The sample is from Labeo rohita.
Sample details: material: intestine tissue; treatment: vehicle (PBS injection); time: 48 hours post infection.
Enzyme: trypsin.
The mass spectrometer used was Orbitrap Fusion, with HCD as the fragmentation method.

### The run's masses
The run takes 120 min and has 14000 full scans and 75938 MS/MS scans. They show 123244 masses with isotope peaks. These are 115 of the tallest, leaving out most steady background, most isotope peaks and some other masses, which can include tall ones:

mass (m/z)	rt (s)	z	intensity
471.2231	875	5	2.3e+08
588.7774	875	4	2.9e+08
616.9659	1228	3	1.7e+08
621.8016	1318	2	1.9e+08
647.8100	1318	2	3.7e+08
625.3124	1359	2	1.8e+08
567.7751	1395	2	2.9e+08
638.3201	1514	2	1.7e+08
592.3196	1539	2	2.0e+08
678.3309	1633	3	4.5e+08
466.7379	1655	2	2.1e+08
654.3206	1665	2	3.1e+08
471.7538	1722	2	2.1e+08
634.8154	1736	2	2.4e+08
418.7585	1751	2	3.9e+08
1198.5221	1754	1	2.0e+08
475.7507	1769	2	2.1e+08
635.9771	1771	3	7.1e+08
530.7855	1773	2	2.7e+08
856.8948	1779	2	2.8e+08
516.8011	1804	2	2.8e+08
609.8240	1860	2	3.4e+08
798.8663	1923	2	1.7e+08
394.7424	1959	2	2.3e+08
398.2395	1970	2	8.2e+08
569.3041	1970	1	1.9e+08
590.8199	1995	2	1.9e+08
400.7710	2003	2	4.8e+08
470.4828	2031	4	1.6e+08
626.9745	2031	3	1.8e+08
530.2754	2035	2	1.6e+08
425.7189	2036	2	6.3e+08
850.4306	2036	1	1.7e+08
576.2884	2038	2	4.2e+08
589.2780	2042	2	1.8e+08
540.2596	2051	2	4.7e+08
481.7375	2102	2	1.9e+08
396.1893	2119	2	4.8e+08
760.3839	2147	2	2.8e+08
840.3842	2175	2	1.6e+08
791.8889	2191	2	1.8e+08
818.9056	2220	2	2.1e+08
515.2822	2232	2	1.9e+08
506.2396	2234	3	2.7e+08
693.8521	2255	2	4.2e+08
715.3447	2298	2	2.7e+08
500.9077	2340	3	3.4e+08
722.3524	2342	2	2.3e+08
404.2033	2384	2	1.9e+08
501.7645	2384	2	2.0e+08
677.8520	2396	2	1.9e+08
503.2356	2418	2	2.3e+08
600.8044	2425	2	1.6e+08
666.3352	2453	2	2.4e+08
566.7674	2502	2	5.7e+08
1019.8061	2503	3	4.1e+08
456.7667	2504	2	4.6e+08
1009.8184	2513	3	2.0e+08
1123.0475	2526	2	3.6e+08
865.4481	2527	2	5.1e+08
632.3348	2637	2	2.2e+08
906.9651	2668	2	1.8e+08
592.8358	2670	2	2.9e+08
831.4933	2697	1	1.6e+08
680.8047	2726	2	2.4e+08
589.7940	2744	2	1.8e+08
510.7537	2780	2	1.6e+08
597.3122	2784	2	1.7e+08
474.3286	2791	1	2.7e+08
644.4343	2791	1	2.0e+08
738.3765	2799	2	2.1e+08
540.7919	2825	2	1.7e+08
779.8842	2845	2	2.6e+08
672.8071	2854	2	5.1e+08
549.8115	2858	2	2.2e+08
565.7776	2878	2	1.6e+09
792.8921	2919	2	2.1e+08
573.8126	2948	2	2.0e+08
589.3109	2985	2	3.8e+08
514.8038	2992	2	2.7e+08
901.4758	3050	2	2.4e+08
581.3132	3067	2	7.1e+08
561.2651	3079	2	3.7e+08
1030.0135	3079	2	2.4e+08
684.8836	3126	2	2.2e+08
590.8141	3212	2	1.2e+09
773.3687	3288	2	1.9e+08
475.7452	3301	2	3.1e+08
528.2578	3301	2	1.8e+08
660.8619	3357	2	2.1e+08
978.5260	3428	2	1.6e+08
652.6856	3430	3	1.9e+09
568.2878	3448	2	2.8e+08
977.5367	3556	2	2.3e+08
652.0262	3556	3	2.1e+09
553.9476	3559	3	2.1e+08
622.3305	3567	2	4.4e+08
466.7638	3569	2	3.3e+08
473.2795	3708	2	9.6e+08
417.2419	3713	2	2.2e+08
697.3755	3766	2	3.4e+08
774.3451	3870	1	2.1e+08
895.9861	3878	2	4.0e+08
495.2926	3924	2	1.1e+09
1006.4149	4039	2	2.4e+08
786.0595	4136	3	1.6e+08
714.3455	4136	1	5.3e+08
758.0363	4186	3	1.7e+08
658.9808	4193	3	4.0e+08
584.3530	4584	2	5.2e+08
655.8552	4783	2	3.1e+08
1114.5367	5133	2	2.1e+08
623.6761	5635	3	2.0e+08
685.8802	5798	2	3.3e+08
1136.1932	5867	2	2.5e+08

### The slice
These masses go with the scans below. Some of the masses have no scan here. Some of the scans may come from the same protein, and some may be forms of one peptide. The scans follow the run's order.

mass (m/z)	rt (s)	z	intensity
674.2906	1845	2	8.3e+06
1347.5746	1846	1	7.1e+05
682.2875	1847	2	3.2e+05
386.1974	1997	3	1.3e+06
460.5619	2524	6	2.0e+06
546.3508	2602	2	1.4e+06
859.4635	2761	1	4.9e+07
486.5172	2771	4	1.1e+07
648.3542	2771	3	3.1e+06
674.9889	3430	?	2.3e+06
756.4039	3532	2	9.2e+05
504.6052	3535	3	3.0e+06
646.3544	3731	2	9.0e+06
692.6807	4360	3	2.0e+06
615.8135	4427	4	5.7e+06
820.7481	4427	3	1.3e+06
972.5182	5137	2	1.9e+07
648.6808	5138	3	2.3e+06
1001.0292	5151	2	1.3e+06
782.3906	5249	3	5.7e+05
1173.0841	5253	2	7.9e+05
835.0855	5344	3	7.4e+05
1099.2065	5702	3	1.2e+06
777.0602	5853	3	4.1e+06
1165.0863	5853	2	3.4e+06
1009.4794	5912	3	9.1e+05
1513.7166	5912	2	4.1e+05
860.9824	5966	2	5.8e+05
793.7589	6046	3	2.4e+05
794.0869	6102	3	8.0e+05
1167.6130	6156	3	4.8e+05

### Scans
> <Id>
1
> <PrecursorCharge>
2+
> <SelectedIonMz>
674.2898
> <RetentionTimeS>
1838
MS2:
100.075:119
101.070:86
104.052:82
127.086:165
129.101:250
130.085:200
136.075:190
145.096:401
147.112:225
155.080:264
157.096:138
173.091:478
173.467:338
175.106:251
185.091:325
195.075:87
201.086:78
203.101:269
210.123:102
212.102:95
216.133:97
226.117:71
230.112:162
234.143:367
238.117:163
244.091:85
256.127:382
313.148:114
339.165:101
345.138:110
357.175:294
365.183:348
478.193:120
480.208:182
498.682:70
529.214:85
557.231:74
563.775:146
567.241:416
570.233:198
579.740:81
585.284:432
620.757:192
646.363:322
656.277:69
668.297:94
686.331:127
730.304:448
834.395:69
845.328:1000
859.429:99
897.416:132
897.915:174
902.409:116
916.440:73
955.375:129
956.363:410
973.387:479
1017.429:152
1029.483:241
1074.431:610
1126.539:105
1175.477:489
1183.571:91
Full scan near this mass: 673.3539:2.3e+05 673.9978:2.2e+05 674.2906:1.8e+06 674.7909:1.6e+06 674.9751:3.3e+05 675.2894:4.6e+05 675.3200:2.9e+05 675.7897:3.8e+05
Proposed peptides: {"ATTTQDYSDMSK": "99%"}
Protein: Periostin (ROHU_026049, A0A498MIN9)
Identified fragments: 101.070 [imm. Q] | 104.052 [imm. M] | 129.101 [y(1)-H2O] | 130.085 [y(1)-NH3] | 136.075 [imm. Y] | 145.096 [a(2)] | 147.112 [y(1)] | 155.080 [b(2)-H2O] | 173.091 [b(2)] | 175.106 [int TT-CO] | 185.091 [int TT-H2O] | 203.101 [int TT] | 212.102 [int TQ-H2O] | 216.133 [y(2)-H2O] | 230.112 [int TQ] | 234.143 [y(2)] | 244.091 [int QD] | 256.127 [b(3)-H2O] | 345.138 [int TQD] | 357.175 [b(4)-H2O] | 365.183 [y(3)] | 478.193 [y(8)-H2O++] | 480.208 [y(4)] | 567.241 [y(5)] | 730.304 [y(6)] | 845.328 [y(7)] | 955.375 [y(8)-H2O] | 956.363 [y(8)-NH3] | 973.387 [y(8)] | 1074.431 [y(9)] | 1175.477 [y(10)]

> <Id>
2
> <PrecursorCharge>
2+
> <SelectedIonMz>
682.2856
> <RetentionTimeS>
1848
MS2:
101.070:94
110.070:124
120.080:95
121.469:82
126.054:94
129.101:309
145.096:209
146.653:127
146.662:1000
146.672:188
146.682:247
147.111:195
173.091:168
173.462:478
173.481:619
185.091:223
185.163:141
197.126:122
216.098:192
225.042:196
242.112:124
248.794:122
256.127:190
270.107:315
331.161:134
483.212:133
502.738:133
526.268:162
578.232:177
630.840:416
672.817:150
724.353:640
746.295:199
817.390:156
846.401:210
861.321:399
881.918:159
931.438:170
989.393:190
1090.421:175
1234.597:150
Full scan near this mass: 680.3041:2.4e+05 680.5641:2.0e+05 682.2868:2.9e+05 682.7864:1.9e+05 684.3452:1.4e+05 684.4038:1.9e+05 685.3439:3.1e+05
Relative to scan 1, this peptide measures about 15.99 Da heavier. Shared peaks include scan 1's b(2) and y(1). Moved by the same mass: that scan's y(6) to 746.295, y(7) to 861.321, y(9) to 1090.421.
Proposed peptides: {"ATTTQDYSDM(+15.99)SK": "99%"}
Protein: Periostin (ROHU_026049, A0A498MIN9)
Identified fragments: 101.070 [imm. Q] | 129.101 [y(1)-H2O] | 145.096 [a(2)] | 147.111 [y(1)] | 173.091 [b(2)] | 256.127 [b(3)-H2O] | 746.295 [y(6)] | 861.321 [y(7)] | 1090.421 [y(9)]

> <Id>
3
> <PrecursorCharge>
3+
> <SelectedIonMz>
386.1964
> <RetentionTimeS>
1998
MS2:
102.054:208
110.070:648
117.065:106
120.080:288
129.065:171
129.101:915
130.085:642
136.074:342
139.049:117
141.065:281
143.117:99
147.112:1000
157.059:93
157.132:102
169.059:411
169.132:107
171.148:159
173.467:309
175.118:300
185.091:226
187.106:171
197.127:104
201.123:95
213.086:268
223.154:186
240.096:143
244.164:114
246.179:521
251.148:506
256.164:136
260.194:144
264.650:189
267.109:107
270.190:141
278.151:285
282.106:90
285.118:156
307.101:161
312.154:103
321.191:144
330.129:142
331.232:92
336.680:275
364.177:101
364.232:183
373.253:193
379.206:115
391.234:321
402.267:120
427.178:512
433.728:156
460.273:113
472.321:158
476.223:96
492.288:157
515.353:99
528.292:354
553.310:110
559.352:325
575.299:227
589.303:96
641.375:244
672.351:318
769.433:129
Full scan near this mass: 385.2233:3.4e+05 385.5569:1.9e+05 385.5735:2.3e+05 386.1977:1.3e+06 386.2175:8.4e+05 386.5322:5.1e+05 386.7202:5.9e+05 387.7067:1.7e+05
Proposed peptides: {"EGSNGALHLMK": "99%"}
Protein: Periostin (ROHU_026049, A0A498MIN9)
Identified fragments: 102.054 [a(1)] | 110.070 [imm. H] | 129.101 [y(1)-H2O] | 130.085 [y(1)-NH3] | 147.112 [y(1)] | 169.059 [b(2)-H2O] | 264.650 [y(4)++] | 278.151 [y(2)] | 321.191 [y(5)++] | 364.232 [int LHL] | 379.206 [int GALH] | 391.234 [y(3)] | 433.728 [y(8)-NH3++] | 528.292 [y(4)] | 641.375 [y(5)] | 769.433 [y(7)]
Looks chimeric with: VPDVDVK (2+, m/z 386.22): 197.127 [b(2)] | 246.179 [y(2)] | 312.154 [b(3)] | 460.273 [y(4)] | 575.299 [y(5)] | 672.351 [y(6)]

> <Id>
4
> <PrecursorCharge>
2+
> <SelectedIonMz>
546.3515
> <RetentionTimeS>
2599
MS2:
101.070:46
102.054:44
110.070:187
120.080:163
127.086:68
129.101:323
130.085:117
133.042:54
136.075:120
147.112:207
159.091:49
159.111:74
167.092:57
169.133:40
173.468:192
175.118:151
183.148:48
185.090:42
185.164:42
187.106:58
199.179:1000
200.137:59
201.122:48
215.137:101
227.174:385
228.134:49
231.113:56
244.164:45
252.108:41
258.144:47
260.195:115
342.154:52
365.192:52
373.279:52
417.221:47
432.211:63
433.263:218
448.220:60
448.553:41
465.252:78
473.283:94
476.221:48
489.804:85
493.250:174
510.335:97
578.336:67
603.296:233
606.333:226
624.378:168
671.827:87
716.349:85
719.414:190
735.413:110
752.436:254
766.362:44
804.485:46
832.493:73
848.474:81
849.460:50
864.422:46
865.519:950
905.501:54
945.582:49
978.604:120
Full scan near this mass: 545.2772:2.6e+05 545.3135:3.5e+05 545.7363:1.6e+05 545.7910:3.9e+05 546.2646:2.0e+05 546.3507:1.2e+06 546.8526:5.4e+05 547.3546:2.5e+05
Proposed peptides: {"IILQNHILK": "99%"}
Protein: Periostin (ROHU_026049, A0A498MIN9)
Identified fragments: 101.070 [imm. Q] | 110.070 [imm. H] | 129.101 [y(1)-H2O] | 130.085 [y(1)-NH3] | 147.112 [y(1)] | 199.179 [a(2)] | 227.174 [b(2)] | 252.108 [int NH] | 260.195 [y(2)] | 365.192 [int NHI] | 373.279 [y(3)] | 433.263 [y(7)++] | 489.804 [y(8)++] | 493.250 [int LQNH] | 510.335 [y(4)] | 624.378 [y(5)] | 719.414 [b(6)] | 735.413 [y(6)-NH3] | 752.436 [y(6)] | 832.493 [b(7)] | 865.519 [y(7)] | 945.582 [b(8)] | 978.604 [y(8)]

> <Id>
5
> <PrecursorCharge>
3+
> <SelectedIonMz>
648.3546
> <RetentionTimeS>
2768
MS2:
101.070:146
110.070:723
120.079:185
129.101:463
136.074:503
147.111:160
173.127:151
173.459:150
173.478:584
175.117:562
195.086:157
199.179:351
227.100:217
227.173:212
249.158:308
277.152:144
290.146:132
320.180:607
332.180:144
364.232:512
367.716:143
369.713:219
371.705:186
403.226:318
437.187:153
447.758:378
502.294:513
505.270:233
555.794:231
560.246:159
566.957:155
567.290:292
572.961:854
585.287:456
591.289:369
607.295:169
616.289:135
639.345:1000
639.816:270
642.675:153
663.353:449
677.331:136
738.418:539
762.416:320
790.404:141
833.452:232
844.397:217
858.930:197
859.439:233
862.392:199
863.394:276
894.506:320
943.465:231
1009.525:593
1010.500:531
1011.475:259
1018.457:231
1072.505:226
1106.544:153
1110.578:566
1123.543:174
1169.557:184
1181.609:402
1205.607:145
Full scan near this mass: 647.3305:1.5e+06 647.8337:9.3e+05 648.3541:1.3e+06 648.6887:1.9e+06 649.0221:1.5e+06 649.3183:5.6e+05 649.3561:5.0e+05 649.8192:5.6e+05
Proposed peptides: {"IIHGNQVATN(+0.98)GVVHVIDR": "99%"}
Protein: Periostin (ROHU_026049, A0A498MIN9)
Identified fragments: 101.070 [imm. Q] | 110.070 [imm. H] | 175.117 [y(1)] | 195.086 [int HG] | 199.179 [a(2)] | 227.173 [b(2)] | 290.146 [y(2)] | 320.180 [y(5)++] | 332.180 [b(6)++] | 364.232 [b(3)] | 369.713 [y(6)++] | 403.226 [y(3)] | 437.187 [int HGNQ] | 447.758 [y(8)++] | 502.294 [y(4)] | 505.270 [y(9)++] | 555.794 [y(10)++] | 572.961 [y(16)+++] | 639.345 [y(5)] | 642.675 [precursor-NH3+++] | 663.353 [b(6)] | 738.418 [y(6)] | 762.416 [b(7)] | 790.404 [y(15)++] | 833.452 [b(8)] | 858.930 [y(16)++] | 859.439 [y(16)++ iso1] | 894.506 [y(8)] | 1009.525 [y(9)] | 1106.544 [b(11)] | 1110.578 [y(10)] | 1181.609 [y(11)] | 1205.607 [b(12)]

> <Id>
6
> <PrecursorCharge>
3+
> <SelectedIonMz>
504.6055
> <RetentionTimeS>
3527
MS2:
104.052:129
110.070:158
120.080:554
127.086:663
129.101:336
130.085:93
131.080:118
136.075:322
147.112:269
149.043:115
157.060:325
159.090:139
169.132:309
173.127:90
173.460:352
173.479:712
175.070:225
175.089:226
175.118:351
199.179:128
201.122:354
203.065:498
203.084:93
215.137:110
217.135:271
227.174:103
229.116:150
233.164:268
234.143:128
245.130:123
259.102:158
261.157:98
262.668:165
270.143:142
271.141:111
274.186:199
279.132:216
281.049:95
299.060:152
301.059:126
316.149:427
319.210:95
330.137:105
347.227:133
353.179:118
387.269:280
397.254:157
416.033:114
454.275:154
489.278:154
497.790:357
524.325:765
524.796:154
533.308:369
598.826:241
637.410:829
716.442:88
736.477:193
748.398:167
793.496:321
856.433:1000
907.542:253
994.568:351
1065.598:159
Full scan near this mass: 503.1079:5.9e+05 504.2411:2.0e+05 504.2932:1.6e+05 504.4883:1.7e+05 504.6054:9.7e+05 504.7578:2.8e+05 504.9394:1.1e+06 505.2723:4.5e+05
Proposed peptides: {"SDLMASNGVIHIVR": "99%"}
Protein: Periostin (ROHU_026049, A0A498MIN9)
Identified fragments: 104.052 [imm. M] | 110.070 [imm. H] | 175.070 [a(2)] | 175.089 [int MA-CO] | 175.118 [y(1)] | 201.122 [int DL-CO] | 203.065 [b(2)] | 203.084 [int MA] | 217.135 [int LM-CO] | 229.116 [int DL] | 245.130 [int LM] | 259.102 [int SNG] | 262.668 [y(4)++] | 274.186 [y(2)] | 316.149 [b(3)] | 319.210 [y(5)++] | 330.137 [int ASNG] | 387.269 [y(3)] | 397.254 [y(7)++] | 454.275 [y(8)++] | 489.278 [y(9)-NH3++] | 497.790 [y(9)++] | 524.325 [y(4)] | 524.796 [y(10)-NH3++] | 533.308 [y(10)++] | 598.826 [y(11)++] | 637.410 [y(5)] | 736.477 [y(6)] | 793.496 [y(7)] | 907.542 [y(8)] | 994.568 [y(9)] | 1065.598 [y(10)]

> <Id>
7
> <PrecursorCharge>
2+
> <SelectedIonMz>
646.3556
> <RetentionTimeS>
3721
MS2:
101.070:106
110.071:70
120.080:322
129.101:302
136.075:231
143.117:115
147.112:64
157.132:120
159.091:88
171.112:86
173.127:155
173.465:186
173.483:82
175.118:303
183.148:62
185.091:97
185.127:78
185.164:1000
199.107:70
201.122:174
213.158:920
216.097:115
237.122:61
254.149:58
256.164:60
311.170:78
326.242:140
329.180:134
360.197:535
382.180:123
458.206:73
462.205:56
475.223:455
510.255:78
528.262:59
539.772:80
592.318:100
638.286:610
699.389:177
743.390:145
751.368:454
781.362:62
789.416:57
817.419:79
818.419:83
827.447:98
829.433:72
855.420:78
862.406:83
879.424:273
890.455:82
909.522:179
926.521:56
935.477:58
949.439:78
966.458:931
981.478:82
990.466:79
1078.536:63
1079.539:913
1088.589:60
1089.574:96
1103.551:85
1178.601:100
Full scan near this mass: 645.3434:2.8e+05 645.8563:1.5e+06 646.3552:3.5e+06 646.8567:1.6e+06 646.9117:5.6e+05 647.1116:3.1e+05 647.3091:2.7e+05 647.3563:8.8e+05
Proposed peptides: {"IVLSQLYN(+0.98)GQR": "99%"}
Protein: Periostin (ROHU_026049, A0A498MIN9)
Identified fragments: 101.070 [imm. Q] | 136.075 [imm. Y] | 173.127 [int LS-CO] | 175.118 [y(1)] | 185.164 [a(2)] | 201.122 [int LS] | 213.158 [b(2)] | 216.097 [int SQ] | 311.170 [int LSQ-H2O] | 326.242 [b(3)] | 329.180 [int LSQ] | 360.197 [y(3)] | 475.223 [y(4)] | 638.286 [y(5)] | 751.368 [y(6)] | 862.406 [y(7)-NH3] | 879.424 [y(7)] | 949.439 [y(8)-NH3] | 966.458 [y(8)] | 1079.539 [y(9)] | 1178.601 [y(10)]

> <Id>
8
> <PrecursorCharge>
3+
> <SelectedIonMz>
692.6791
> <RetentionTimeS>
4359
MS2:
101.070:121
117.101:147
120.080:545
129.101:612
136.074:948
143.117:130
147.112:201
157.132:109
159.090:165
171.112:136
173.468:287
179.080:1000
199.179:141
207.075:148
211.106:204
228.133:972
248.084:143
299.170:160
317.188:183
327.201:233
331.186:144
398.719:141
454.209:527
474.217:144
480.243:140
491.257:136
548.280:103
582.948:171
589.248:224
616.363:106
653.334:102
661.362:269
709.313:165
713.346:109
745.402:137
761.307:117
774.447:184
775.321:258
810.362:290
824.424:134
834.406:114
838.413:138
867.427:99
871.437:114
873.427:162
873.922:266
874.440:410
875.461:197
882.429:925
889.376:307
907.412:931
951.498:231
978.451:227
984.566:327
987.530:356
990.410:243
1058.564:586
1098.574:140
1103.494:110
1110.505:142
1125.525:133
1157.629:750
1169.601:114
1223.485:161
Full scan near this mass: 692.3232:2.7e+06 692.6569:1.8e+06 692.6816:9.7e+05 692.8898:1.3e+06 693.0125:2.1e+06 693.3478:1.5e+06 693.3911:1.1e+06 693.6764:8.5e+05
Proposed peptides: {"LGQPGHFTLFAPTNDAFDK": "99%"}
Protein: Periostin (ROHU_026049, A0A498MIN9)
Identified fragments: 101.070 [imm. Q] | 120.080 [imm. F] | 129.101 [y(1)-H2O] | 143.117 [a(2)] | 147.112 [y(1)] | 171.112 [b(2)] | 299.170 [b(3)] | 454.209 [y(8)++] | 480.243 [y(4)] | 653.334 [int PGHFTL] | 709.313 [y(6)] | 810.362 [y(7)] | 834.406 [b(16)++] | 838.413 [b(8)] | 907.412 [y(8)] | 951.498 [b(9)] | 978.451 [y(9)] | 1098.574 [b(10)] | 1125.525 [y(10)] | 1169.601 [b(11)]

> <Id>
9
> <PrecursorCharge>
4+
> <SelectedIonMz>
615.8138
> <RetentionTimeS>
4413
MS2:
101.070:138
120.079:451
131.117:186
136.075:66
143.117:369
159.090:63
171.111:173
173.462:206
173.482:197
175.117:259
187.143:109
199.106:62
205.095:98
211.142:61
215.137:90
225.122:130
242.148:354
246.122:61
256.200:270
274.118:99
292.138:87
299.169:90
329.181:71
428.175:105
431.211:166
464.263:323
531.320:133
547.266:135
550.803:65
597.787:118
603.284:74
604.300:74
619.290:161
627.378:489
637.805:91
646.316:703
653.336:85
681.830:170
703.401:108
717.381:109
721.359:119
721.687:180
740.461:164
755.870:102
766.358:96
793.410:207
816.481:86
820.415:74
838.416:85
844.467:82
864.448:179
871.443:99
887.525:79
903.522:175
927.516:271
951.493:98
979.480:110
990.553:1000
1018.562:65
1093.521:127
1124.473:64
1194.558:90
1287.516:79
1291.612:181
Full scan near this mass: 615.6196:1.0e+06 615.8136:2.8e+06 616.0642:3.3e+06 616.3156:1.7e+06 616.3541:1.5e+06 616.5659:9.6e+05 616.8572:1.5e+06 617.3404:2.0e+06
Relative to scan 8, this peptide measures about 384.21 Da heavier. The peaks in common include scan 8's b(2), b(3), b(8) and b(9). Shifted by that mass: that scan's y(1) to 531.320 (y(4) here), y(4) to 864.448 (y(7) here), y(6) to 1093.521 (y(9) here), y(7) to 1194.558 (y(10) here), y(8) to 1291.612 (y(11) here).
Proposed peptides: {"LGQPGHFTLFAPTNDAFDKLDR": "99%"}
Protein: Periostin (ROHU_026049, A0A498MIN9)
Identified fragments: 101.070 [imm. Q] | 120.079 [imm. F] | 143.117 [a(2)] | 171.111 [b(2)] | 175.117 [y(1)] | 292.138 [int PGH] | 299.169 [b(3)] | 428.175 [int PTND] | 431.211 [y(11)+++] | 531.320 [y(4)] | 547.266 [y(9)++] | 597.787 [y(10)++] | 637.805 [y(11)-NH3++] | 646.316 [y(11)++] | 653.336 [int PGHFTL] | 681.830 [y(12)++] | 721.359 [y(19)+++] | 721.687 [y(19)+++ iso1] | 793.410 [y(6)] | 820.415 [b(8)-H2O] | 838.416 [b(8)] | 864.448 [y(7)] | 951.493 [b(9)] | 979.480 [y(8)] | 1093.521 [y(9)] | 1194.558 [y(10)] | 1291.612 [y(11)]
Looks chimeric with: FGVPLIDGGTVR (2+, m/z 615.84): 205.095 [b(2)] | 604.300 [y(6)] | 627.378 [b(6)] | 717.381 [y(7)] | 927.516 [y(9)]

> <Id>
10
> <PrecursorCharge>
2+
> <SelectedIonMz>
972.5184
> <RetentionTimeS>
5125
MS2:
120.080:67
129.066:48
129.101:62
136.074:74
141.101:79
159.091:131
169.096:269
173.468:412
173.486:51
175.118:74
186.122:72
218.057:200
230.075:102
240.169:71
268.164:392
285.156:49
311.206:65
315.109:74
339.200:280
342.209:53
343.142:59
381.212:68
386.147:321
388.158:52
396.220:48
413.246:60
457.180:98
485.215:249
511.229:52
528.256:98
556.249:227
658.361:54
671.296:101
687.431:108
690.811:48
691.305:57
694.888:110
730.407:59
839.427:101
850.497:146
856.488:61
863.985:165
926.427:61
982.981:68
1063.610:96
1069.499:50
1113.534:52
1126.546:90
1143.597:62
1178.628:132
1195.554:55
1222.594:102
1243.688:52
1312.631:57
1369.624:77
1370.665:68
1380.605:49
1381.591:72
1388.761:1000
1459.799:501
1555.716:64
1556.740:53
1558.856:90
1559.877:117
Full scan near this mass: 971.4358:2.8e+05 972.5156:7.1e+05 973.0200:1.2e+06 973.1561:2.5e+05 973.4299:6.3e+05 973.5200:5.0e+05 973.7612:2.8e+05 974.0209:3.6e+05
Proposed peptides: {"GC(+57.02)PAVAPIDNVYGTLGLVK": "99%"}
Protein: Periostin (ROHU_026049, A0A498MIN9)
Identified fragments: 129.101 [y(1)-H2O] | 136.074 [imm. Y] | 141.101 [int PA-CO] | 169.096 [int PA] | 218.057 [b(2)] | 230.075 [int DN] | 268.164 [int PAV] | 315.109 [b(3)] | 339.200 [int PAVA] | 386.147 [b(4)] | 485.215 [b(5)] | 528.256 [a(6)] | 556.249 [b(6)] | 687.431 [y(7)] | 694.888 [y(13)++] | 730.407 [y(14)++] | 850.497 [y(8)] | 863.985 [y(17)++] | 1063.610 [y(10)] | 1178.628 [y(11)] | 1388.761 [y(13)] | 1459.799 [y(14)] | 1558.856 [y(15)]

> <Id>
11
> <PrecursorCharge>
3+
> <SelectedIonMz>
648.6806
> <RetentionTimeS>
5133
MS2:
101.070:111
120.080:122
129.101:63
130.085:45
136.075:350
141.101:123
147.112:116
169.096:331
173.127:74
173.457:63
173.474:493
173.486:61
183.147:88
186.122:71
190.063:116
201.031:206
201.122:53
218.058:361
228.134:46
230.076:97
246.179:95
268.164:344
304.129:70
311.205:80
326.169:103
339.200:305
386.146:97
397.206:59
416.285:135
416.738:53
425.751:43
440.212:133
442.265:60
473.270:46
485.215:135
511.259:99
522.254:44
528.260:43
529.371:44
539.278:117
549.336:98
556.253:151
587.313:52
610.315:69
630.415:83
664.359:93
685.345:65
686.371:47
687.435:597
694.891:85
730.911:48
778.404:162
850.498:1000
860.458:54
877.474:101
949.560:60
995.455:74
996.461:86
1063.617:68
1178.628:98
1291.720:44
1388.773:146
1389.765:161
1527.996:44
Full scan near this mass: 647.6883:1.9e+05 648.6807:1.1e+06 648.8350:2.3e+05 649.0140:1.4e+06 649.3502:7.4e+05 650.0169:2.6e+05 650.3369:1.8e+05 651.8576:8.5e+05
The same neutral mass as scan 10, at another charge and at about the same time. The peaks in common include that scan's b(5), b(6), y(7), y(8), y(10), y(11), y(13) and y(13)++.
Proposed peptides: {"GC(+57.02)PAVAPIDNVYGTLGLVK": "99%"}
Protein: Periostin (ROHU_026049, A0A498MIN9)
Identified fragments: 129.101 [y(1)-H2O] | 130.085 [y(1)-NH3] | 136.075 [imm. Y] | 141.101 [int PA-CO] | 147.112 [y(1)] | 169.096 [int PA] | 190.063 [a(2)] | 218.058 [b(2)] | 230.076 [int DN] | 246.179 [y(2)] | 268.164 [int PAV] | 326.169 [int PID] | 339.200 [int PAVA] | 386.146 [b(4)] | 397.206 [int APID] | 416.285 [y(4)] | 425.751 [y(8)++] | 440.212 [int PIDN] | 485.215 [b(5)] | 528.260 [a(6)] | 529.371 [y(5)] | 539.278 [int PIDNV] | 549.336 [int PAVAPI] | 556.253 [b(6)] | 630.415 [y(6)] | 686.371 [y(13)-NH3++] | 687.435 [y(7)] | 694.891 [y(13)++] | 850.498 [y(8)] | 949.560 [y(9)] | 995.455 [b(10)] | 996.461 [b(10) iso1] | 1063.617 [y(10)] | 1178.628 [y(11)] | 1291.720 [y(12)] | 1388.773 [y(13)] | 1389.765 [y(13) iso1]

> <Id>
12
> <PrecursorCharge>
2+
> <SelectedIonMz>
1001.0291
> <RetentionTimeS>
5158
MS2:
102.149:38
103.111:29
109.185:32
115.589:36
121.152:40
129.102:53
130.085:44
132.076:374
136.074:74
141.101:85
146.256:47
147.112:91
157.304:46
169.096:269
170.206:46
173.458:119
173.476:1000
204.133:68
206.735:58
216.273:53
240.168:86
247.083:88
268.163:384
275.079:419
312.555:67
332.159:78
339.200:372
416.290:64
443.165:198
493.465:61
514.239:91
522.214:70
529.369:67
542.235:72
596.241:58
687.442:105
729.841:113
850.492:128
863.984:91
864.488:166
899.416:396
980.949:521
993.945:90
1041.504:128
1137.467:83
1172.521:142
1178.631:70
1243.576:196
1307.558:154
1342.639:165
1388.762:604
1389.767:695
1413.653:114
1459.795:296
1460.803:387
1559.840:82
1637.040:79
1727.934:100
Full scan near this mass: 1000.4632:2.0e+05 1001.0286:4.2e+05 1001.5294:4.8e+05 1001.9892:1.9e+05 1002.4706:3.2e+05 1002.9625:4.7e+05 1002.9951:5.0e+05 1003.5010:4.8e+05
Against scan 10, the neutral mass is about 57.02 Da heavier. The peaks in common include scan 10's y(7), y(8), y(11), y(13), y(14) and y(17)++. Moved by the same mass: scan 10's b(2) to 275.079, b(4) to 443.165, b(5) to 542.235.
Proposed peptides: {"(+57.02)-GC(+57.02)PAVAPIDNVYGTLGLVK": "75%"}
Protein: Periostin (ROHU_026049, A0A498MIN9), if the peptide is right
Identified fragments: 129.102 [y(1)-H2O] | 130.085 [y(1)-NH3] | 136.074 [imm. Y] | 147.112 [y(1)] | 247.083 [a(2)] | 268.163 [int PAV] | 275.079 [b(2)] | 339.200 [int PAVA] | 416.290 [y(4)] | 443.165 [b(4)] | 514.239 [a(5)] | 529.369 [y(5)] | 542.235 [b(5)] | 687.442 [y(7)] | 850.492 [y(8)] | 863.984 [y(17)++] | 864.488 [y(17)++ iso1] | 1178.631 [y(11)] | 1388.762 [y(13)] | 1389.767 [y(13) iso1] | 1459.795 [y(14)] | 1460.803 [y(14) iso1]

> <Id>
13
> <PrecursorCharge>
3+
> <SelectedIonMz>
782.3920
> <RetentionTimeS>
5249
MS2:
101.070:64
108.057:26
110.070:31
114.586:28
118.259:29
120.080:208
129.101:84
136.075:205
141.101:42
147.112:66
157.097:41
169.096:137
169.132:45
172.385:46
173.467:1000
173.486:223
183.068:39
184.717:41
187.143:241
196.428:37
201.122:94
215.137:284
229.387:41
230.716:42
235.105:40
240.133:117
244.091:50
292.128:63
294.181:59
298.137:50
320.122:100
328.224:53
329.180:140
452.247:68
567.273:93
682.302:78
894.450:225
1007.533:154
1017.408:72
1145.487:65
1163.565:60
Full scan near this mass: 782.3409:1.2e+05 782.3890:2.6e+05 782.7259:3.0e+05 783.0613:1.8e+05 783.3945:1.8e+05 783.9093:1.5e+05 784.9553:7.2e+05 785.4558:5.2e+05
Proposed peptides: {"TLISPAESTM(+15.99)YQLLVDDGTFK": "90%"}
Protein: Periostin (ROHU_026049, A0A498MIN9)
Identified fragments: 101.070 [imm. Q] | 120.080 [imm. F] | 129.101 [y(1)-H2O] | 136.075 [imm. Y] | 147.112 [y(1)] | 187.143 [a(2)] | 215.137 [b(2)] | 294.181 [y(2)] | 298.137 [int PAE] | 328.224 [b(3)] | 452.247 [y(4)] | 567.273 [y(5)] | 682.302 [y(6)] | 894.450 [y(8)] | 1007.533 [y(9)]

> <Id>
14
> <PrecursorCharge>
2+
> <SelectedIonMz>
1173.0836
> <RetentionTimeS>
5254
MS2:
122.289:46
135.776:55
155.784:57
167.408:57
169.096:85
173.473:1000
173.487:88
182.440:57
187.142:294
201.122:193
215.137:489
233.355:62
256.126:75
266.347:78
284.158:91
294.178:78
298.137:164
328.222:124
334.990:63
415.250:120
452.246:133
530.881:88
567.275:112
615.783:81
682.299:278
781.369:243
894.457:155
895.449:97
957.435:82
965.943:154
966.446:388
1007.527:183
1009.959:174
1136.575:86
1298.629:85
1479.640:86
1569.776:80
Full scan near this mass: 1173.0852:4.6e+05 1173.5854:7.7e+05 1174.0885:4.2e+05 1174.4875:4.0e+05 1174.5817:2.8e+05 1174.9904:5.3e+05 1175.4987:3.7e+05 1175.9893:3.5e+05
The same neutral mass as scan 13, at another charge and at about the same time. The peaks in common include scan 13's b(2), b(3), y(2), y(4), y(5), y(6), y(8) and y(9).
Proposed peptides: {"TLISPAESTM(+15.99)YQLLVDDGTFK": "99%"}
Protein: Periostin (ROHU_026049, A0A498MIN9)
Identified fragments: 169.096 [int PA] | 187.142 [a(2)] | 201.122 [int IS] | 215.137 [b(2)] | 256.126 [int SPA] | 294.178 [y(2)] | 298.137 [int PAE] | 328.222 [b(3)] | 415.250 [b(4)] | 452.246 [y(4)] | 567.275 [y(5)] | 682.299 [y(6)] | 781.369 [y(7)] | 894.457 [y(8)] | 957.435 [y(17)-NH3++] | 965.943 [y(17)++] | 1007.527 [y(9)] | 1298.629 [y(11)] | 1569.776 [y(14)-CH4SO]

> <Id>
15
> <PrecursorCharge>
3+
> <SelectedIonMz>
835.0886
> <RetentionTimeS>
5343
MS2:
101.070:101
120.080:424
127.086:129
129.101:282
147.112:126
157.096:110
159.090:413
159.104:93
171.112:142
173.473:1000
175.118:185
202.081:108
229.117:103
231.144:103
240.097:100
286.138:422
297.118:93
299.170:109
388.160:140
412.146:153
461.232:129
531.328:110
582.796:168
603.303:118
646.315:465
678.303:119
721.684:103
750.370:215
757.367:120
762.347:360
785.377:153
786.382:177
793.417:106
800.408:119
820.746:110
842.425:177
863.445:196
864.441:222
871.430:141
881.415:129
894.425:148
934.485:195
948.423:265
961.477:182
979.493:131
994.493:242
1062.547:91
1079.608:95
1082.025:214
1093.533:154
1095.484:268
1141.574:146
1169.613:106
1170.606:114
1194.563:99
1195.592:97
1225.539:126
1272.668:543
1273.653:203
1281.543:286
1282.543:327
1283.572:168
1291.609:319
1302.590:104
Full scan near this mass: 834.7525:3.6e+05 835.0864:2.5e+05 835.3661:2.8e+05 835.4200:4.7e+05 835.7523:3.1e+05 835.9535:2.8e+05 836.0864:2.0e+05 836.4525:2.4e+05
Proposed peptides: unassigned

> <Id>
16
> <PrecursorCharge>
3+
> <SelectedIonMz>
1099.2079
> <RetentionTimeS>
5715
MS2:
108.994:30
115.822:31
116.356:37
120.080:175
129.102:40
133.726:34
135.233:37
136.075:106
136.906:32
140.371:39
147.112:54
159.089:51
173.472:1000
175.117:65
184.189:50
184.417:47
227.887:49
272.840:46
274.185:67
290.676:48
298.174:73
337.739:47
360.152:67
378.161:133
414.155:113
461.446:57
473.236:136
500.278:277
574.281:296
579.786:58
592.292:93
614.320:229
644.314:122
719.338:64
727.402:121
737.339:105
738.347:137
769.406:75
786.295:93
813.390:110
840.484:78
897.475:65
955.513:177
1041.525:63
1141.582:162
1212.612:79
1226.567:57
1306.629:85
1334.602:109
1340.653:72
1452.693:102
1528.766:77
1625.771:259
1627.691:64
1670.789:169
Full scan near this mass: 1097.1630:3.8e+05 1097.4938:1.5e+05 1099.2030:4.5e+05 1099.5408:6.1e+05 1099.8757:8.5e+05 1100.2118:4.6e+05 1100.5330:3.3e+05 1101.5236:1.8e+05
Proposed peptides: {"LRQEIEGAGSYTFFAPSNDAWDLLNPEVR": "99%"}
Protein: Periostin (ROHU_026049, A0A498MIN9)
Identified fragments: 120.080 [imm. F] | 136.075 [imm. Y] | 159.089 [imm. W] | 175.117 [y(1)] | 274.185 [y(2)] | 414.155 [int PSND] | 500.278 [y(4)] | 614.320 [y(5)] | 644.314 [b(12)-H2O++] | 727.402 [y(6)] | 769.406 [b(6)] | 813.390 [y(14)++] | 840.484 [y(7)] | 897.475 [b(8)] | 955.513 [y(8)] | 1041.525 [b(10)] | 1141.582 [y(9)] | 1212.612 [y(10)] | 1226.567 [y(22)-H2O++] | 1452.693 [b(13)] | 1625.771 [y(14)] | 1670.789 [b(15)]

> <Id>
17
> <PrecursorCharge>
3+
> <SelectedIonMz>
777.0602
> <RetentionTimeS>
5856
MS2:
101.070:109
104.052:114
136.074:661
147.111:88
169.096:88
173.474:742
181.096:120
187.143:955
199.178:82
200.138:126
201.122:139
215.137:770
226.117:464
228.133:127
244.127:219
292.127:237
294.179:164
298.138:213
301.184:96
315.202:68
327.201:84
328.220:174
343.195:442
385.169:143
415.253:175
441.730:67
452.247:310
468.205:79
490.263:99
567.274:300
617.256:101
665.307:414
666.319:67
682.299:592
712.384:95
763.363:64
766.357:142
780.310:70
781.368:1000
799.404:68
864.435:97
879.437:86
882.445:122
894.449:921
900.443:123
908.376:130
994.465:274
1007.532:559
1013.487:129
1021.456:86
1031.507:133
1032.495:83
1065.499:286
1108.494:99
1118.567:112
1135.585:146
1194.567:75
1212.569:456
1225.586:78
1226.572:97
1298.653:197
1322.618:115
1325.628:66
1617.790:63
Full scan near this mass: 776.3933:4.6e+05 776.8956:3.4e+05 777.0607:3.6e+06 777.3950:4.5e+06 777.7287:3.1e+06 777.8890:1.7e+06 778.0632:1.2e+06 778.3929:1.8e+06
Against scan 14, the neutral mass is about 15.99 Da lighter. Recurring here: that scan's y(2), y(4), y(5), y(6), y(7), y(8), y(9) and y(11).
Proposed peptides: {"TLISPAESTMYQLLVDDGTFK": "99%"}
Protein: Periostin (ROHU_026049, A0A498MIN9)
Identified fragments: 101.070 [imm. Q] | 104.052 [imm. M] | 136.074 [imm. Y] | 147.111 [y(1)] | 169.096 [int PA] | 187.143 [a(2)] | 201.122 [int IS] | 215.137 [b(2)] | 292.127 [int YQ] | 294.179 [y(2)] | 298.138 [int PAE] | 328.220 [b(3)] | 385.169 [int SPAE] | 415.253 [b(4)] | 452.247 [y(4)] | 567.274 [y(5)] | 617.256 [int PAESTM] | 682.299 [y(6)] | 712.384 [b(7)] | 763.363 [y(7)-H2O] | 781.368 [y(7)] | 799.404 [b(8)] | 882.445 [b(9)-H2O] | 894.449 [y(8)] | 1007.532 [y(9)] | 1013.487 [b(10)-H2O] | 1031.507 [b(10)] | 1118.567 [y(10)-NH3] | 1135.585 [y(10)] | 1194.567 [b(11)] | 1298.653 [y(11)] | 1322.618 [b(12)]

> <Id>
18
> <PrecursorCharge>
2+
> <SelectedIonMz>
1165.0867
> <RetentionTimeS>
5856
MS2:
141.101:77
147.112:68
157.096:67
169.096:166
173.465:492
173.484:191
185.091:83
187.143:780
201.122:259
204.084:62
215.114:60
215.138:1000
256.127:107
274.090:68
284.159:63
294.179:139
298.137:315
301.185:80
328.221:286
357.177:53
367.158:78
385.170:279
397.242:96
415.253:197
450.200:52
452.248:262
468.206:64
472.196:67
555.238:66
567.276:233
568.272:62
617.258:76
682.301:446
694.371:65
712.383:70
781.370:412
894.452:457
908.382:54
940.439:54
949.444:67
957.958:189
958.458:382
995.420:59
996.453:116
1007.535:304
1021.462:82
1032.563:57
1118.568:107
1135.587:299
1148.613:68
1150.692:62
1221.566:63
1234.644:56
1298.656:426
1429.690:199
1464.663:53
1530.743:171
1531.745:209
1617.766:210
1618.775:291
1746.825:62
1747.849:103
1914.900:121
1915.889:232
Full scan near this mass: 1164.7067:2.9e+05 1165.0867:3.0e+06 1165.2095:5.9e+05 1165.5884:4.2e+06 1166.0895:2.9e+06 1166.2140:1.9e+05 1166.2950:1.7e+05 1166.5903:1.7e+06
The same neutral mass as scan 17, in a different charge state and at about the same time. Recurring here: that scan's y(4), y(5), y(6), y(7), y(8), y(9), y(10) and y(11).
Proposed peptides: {"TLISPAESTMYQLLVDDGTFK": "99%"}
Protein: Periostin (ROHU_026049, A0A498MIN9)
Identified fragments: 141.101 [int PA-CO] | 147.112 [y(1)] | 157.096 [int SP-CO] | 169.096 [int PA] | 185.091 [int SP] | 187.143 [a(2)] | 201.122 [int IS] | 215.138 [b(2)] | 256.127 [int SPA] | 294.179 [y(2)] | 298.137 [int PAE] | 328.221 [b(3)] | 385.170 [int SPAE] | 397.242 [b(4)-H2O] | 415.253 [b(4)] | 452.248 [y(4)] | 567.276 [y(5)] | 617.258 [int PAESTM] | 682.301 [y(6)] | 694.371 [b(7)-H2O] | 712.383 [b(7)] | 781.370 [y(7)] | 894.452 [y(8)] | 949.444 [y(17)-NH3++] | 957.958 [y(17)++] | 958.458 [y(17)++ iso1] | 1007.535 [y(9)] | 1118.568 [y(10)-NH3] | 1135.587 [y(10)] | 1298.656 [y(11)] | 1429.690 [y(12)] | 1530.743 [y(13)] | 1531.745 [y(13) iso1] | 1617.766 [y(14)] | 1618.775 [y(14) iso1] | 1746.825 [y(15)] | 1914.900 [y(17)] | 1915.889 [y(17) iso1]

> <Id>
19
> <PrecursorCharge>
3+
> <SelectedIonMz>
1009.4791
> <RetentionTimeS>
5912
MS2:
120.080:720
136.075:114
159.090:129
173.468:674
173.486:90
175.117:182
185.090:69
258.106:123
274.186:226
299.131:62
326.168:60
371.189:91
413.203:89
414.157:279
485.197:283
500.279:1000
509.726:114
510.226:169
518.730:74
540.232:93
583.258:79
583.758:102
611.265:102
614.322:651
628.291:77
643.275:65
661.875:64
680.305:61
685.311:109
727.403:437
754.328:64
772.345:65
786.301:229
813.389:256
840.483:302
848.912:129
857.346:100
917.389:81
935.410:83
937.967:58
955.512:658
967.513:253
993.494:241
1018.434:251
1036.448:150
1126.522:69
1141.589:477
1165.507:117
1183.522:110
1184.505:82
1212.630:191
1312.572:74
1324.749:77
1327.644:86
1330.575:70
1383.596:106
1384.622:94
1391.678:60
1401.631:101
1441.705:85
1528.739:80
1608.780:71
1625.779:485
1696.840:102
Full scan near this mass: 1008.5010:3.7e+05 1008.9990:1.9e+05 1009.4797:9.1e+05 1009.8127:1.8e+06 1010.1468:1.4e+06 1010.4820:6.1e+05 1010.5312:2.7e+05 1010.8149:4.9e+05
Compared with scan 16, the neutral mass is about 269.19 Da lighter. Recurring here: that scan's y(5), y(6), y(7), y(8), y(9), y(10), y(14) and y(14)++. Moved by the same mass: scan 16's b(8) to 628.291 (b(6) here), b(10) to 772.345 (b(8) here), b(13) to 1183.522 (b(11) here), b(15) to 1401.631 (b(13) here).
Proposed peptides: {"QEIEGAGSYTFFAPSNDAWDLLNPEVR": "99%"}
Protein: Periostin (ROHU_026049, A0A498MIN9)
Identified fragments: 120.080 [imm. F] | 136.075 [imm. Y] | 159.090 [imm. W] | 175.117 [y(1)] | 185.090 [int PS] | 258.106 [b(2)] | 274.186 [y(2)] | 299.131 [int PSN] | 326.168 [int PEV] | 371.189 [b(3)] | 414.157 [int PSND] | 485.197 [int PSNDA] | 500.279 [y(4)] | 540.232 [b(5)-NH3] | 611.265 [b(6)-NH3] | 614.322 [y(5)] | 628.291 [b(6)] | 685.311 [b(7)] | 727.403 [y(6)] | 754.328 [b(8)-H2O] | 772.345 [b(8)] | 813.389 [y(14)++] | 840.483 [y(7)] | 848.912 [y(15)++] | 917.389 [b(9)-H2O] | 935.410 [b(9)] | 955.512 [y(8)] | 1018.434 [b(10)-H2O] | 1036.448 [b(10)] | 1141.589 [y(9)] | 1165.507 [b(11)-H2O] | 1183.522 [b(11)] | 1212.630 [y(10)] | 1312.572 [b(12)-H2O] | 1327.644 [y(11)] | 1330.575 [b(12)] | 1383.596 [b(13)-H2O] | 1401.631 [b(13)] | 1441.705 [y(12)] | 1528.739 [y(13)] | 1625.779 [y(14)] | 1696.840 [y(15)]

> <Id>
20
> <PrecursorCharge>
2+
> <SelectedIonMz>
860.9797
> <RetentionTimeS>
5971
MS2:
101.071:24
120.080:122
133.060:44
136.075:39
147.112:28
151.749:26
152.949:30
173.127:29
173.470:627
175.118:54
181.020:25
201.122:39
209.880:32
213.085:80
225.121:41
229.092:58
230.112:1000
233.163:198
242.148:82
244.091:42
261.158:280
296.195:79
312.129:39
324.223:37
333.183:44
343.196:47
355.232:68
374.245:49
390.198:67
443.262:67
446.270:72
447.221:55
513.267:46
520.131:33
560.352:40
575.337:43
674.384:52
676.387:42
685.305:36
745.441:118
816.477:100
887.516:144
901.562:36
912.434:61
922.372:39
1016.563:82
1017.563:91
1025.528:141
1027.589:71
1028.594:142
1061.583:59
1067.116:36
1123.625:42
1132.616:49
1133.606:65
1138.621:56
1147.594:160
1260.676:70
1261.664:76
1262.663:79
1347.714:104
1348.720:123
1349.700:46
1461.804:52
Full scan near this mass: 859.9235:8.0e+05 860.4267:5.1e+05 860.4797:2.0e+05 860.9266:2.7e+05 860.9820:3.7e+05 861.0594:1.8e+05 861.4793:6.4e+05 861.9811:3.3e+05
Proposed peptides: {"IFLSLMEAAGLTDVLK": "99%"}
Protein: Periostin (ROHU_026049, A0A498MIN9)
Identified fragments: 120.080 [imm. F] | 147.112 [y(1)] | 233.163 [a(2)] | 242.148 [int AGL] | 261.158 [b(2)] | 343.196 [int AGLT] | 374.245 [b(3)] | 443.262 [b(4)-H2O] | 575.337 [y(5)] | 745.441 [y(7)] | 816.477 [y(8)] | 887.516 [y(9)] | 1016.563 [y(10)] | 1017.563 [y(10) iso1] | 1147.594 [y(11)] | 1260.676 [y(12)] | 1347.714 [y(13)] | 1348.720 [y(13) iso1]

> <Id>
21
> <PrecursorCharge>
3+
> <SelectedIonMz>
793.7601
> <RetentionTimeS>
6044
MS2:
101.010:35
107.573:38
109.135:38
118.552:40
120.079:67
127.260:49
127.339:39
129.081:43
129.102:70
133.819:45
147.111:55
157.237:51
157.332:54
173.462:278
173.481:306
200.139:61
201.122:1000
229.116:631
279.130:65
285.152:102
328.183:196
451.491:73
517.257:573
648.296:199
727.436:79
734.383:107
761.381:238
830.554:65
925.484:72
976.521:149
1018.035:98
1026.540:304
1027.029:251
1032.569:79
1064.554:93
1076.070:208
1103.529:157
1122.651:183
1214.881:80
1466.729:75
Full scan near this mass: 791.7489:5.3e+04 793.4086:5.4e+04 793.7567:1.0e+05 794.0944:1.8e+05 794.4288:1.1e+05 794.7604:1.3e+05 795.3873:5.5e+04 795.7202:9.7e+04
Proposed peptides: {"DIVTTNGVIHLIDQVLMPDSAK": "90%"}
Protein: Periostin (ROHU_026049, A0A498MIN9)
Identified fragments: 129.102 [y(1)-H2O] | 147.111 [y(1)] | 200.139 [y(2)-H2O] | 201.122 [a(2)] | 229.116 [b(2)] | 328.183 [b(3)] | 517.257 [y(5)] | 648.296 [y(6)] | 761.381 [y(7)] | 925.484 [y(17)++] | 1026.540 [y(19)++] | 1076.070 [y(20)++] | 1103.529 [y(10)]

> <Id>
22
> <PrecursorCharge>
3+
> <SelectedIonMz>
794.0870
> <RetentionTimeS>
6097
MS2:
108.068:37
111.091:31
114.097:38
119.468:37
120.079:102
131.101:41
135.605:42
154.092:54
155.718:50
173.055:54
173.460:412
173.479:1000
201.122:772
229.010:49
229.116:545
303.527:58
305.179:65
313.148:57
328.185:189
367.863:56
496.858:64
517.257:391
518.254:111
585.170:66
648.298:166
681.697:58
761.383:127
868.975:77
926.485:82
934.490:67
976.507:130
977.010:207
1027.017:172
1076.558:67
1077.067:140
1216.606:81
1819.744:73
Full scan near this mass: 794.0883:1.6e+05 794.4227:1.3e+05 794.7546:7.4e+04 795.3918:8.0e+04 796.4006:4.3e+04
Against scan 21, the neutral mass is about 0.98 Da heavier. The peaks in common include scan 21's b(2), b(3), y(5), y(6) and y(7). Shifted by that mass, divided by the ion's charge: scan 21's y(19)++ to 1027.017, y(20)++ to 1076.558.
Proposed peptides: {"DIVTTN(+0.98)GVIHLIDQVLMPDSAK": "80%"}
Protein: Periostin (ROHU_026049, A0A498MIN9), if the peptide is right
Identified fragments: 173.055 [int N(+0.98)G] | 201.122 [a(2)] | 229.116 [b(2)] | 305.179 [y(3)] | 328.185 [b(3)] | 517.257 [y(5)] | 648.298 [y(6)] | 761.383 [y(7)] | 976.507 [y(18)++] | 977.010 [y(18)++ iso1] | 1027.017 [y(19)++] | 1076.558 [y(20)++] | 1077.067 [y(20)++ iso1] | 1216.606 [y(11)]

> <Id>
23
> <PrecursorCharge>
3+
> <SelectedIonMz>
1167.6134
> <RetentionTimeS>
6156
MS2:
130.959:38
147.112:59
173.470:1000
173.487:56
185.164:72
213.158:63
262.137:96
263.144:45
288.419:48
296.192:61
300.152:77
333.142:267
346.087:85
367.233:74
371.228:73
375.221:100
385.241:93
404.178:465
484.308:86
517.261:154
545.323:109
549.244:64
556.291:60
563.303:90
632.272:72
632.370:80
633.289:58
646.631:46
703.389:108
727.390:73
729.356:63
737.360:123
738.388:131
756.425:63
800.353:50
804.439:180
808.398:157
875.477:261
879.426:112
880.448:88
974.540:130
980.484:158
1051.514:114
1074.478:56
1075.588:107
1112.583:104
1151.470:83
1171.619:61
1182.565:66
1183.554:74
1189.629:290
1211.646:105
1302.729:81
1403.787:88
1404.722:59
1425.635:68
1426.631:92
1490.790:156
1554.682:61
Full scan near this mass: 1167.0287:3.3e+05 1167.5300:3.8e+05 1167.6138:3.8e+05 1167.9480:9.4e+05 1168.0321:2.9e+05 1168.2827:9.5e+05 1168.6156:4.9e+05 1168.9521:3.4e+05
Proposed peptides: {"VITAVGNTIQDVIEVDDDLSTLNTVATASGLIDK": "99%"}
Protein: Periostin (ROHU_026049, A0A498MIN9)
Identified fragments: 147.112 [y(1)] | 185.164 [a(2)] | 213.158 [b(2)] | 262.137 [y(2)] | 296.192 [b(3)-H2O] | 346.087 [int DDD] | 367.233 [b(4)-H2O] | 371.228 [int SGLI] | 375.221 [y(3)] | 385.241 [b(4)] | 484.308 [b(5)] | 545.323 [y(5)] | 703.389 [y(7)] | 756.425 [b(8)] | 804.439 [y(8)] | 875.477 [y(9)] | 974.540 [y(10)] | 1075.588 [y(11)] | 1112.583 [b(11)] | 1171.619 [y(12)-H2O] | 1189.629 [y(12)] | 1211.646 [b(12)] | 1490.790 [y(15)]

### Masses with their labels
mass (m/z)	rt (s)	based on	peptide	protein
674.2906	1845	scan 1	ATTTQDYSDMSK	Periostin (A0A498MIN9)
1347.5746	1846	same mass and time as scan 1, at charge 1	ATTTQDYSDMSK	Periostin (A0A498MIN9)
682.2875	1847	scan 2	ATTTQDYSDM(+15.99)SK	Periostin (A0A498MIN9)
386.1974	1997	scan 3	EGSNGALHLMK	Periostin (A0A498MIN9)
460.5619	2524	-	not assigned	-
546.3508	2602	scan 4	IILQNHILK	Periostin (A0A498MIN9)
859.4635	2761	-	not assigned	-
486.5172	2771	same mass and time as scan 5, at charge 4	IIHGNQVATN(+0.98)GVVHVIDR	Periostin (A0A498MIN9)
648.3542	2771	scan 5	IIHGNQVATN(+0.98)GVVHVIDR	Periostin (A0A498MIN9)
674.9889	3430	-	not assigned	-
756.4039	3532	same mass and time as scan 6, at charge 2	SDLMASNGVIHIVR	Periostin (A0A498MIN9)
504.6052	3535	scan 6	SDLMASNGVIHIVR	Periostin (A0A498MIN9)
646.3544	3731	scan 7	IVLSQLYN(+0.98)GQR	Periostin (A0A498MIN9)
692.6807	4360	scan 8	LGQPGHFTLFAPTNDAFDK	Periostin (A0A498MIN9)
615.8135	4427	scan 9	LGQPGHFTLFAPTNDAFDKLDR	Periostin (A0A498MIN9)
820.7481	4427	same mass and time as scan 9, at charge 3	LGQPGHFTLFAPTNDAFDKLDR	Periostin (A0A498MIN9)
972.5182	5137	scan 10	GC(+57.02)PAVAPIDNVYGTLGLVK	Periostin (A0A498MIN9)
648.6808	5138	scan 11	GC(+57.02)PAVAPIDNVYGTLGLVK	Periostin (A0A498MIN9)
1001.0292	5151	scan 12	(+57.02)-GC(+57.02)PAVAPIDNVYGTLGLVK (uncertain)	Periostin (A0A498MIN9), if the peptide is right
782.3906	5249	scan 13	TLISPAESTM(+15.99)YQLLVDDGTFK	Periostin (A0A498MIN9)
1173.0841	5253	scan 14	TLISPAESTM(+15.99)YQLLVDDGTFK	Periostin (A0A498MIN9)
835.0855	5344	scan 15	not assigned	-
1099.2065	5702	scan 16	LRQEIEGAGSYTFFAPSNDAWDLLNPEVR	Periostin (A0A498MIN9)
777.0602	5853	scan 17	TLISPAESTMYQLLVDDGTFK	Periostin (A0A498MIN9)
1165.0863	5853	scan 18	TLISPAESTMYQLLVDDGTFK	Periostin (A0A498MIN9)
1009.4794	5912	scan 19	QEIEGAGSYTFFAPSNDAWDLLNPEVR	Periostin (A0A498MIN9)
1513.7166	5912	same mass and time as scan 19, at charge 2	QEIEGAGSYTFFAPSNDAWDLLNPEVR	Periostin (A0A498MIN9)
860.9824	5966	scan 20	IFLSLMEAAGLTDVLK	Periostin (A0A498MIN9)
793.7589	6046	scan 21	DIVTTNGVIHLIDQVLMPDSAK	Periostin (A0A498MIN9)
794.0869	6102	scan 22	DIVTTN(+0.98)GVIHLIDQVLMPDSAK (uncertain)	Periostin (A0A498MIN9), if the peptide is right
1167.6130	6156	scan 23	VITAVGNTIQDVIEVDDDLSTLNTVATASGLIDK	Periostin (A0A498MIN9)

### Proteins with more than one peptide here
- Scans 1, 2, 3, 4, 5, 6, 7, 8, 9, 10, 11, 13, 14, 16, 17, 18, 19, 20, 21 and 23: 15 peptides of Periostin (ROHU_026049, A0A498MIN9). These scans cover residues 910-969, 1030-1103, 1169-1190, 1246-1254, 1257-1267, 1298-1345 and 1431-1444 of its 2864 residues. Scans 12 and 22 may belong here too.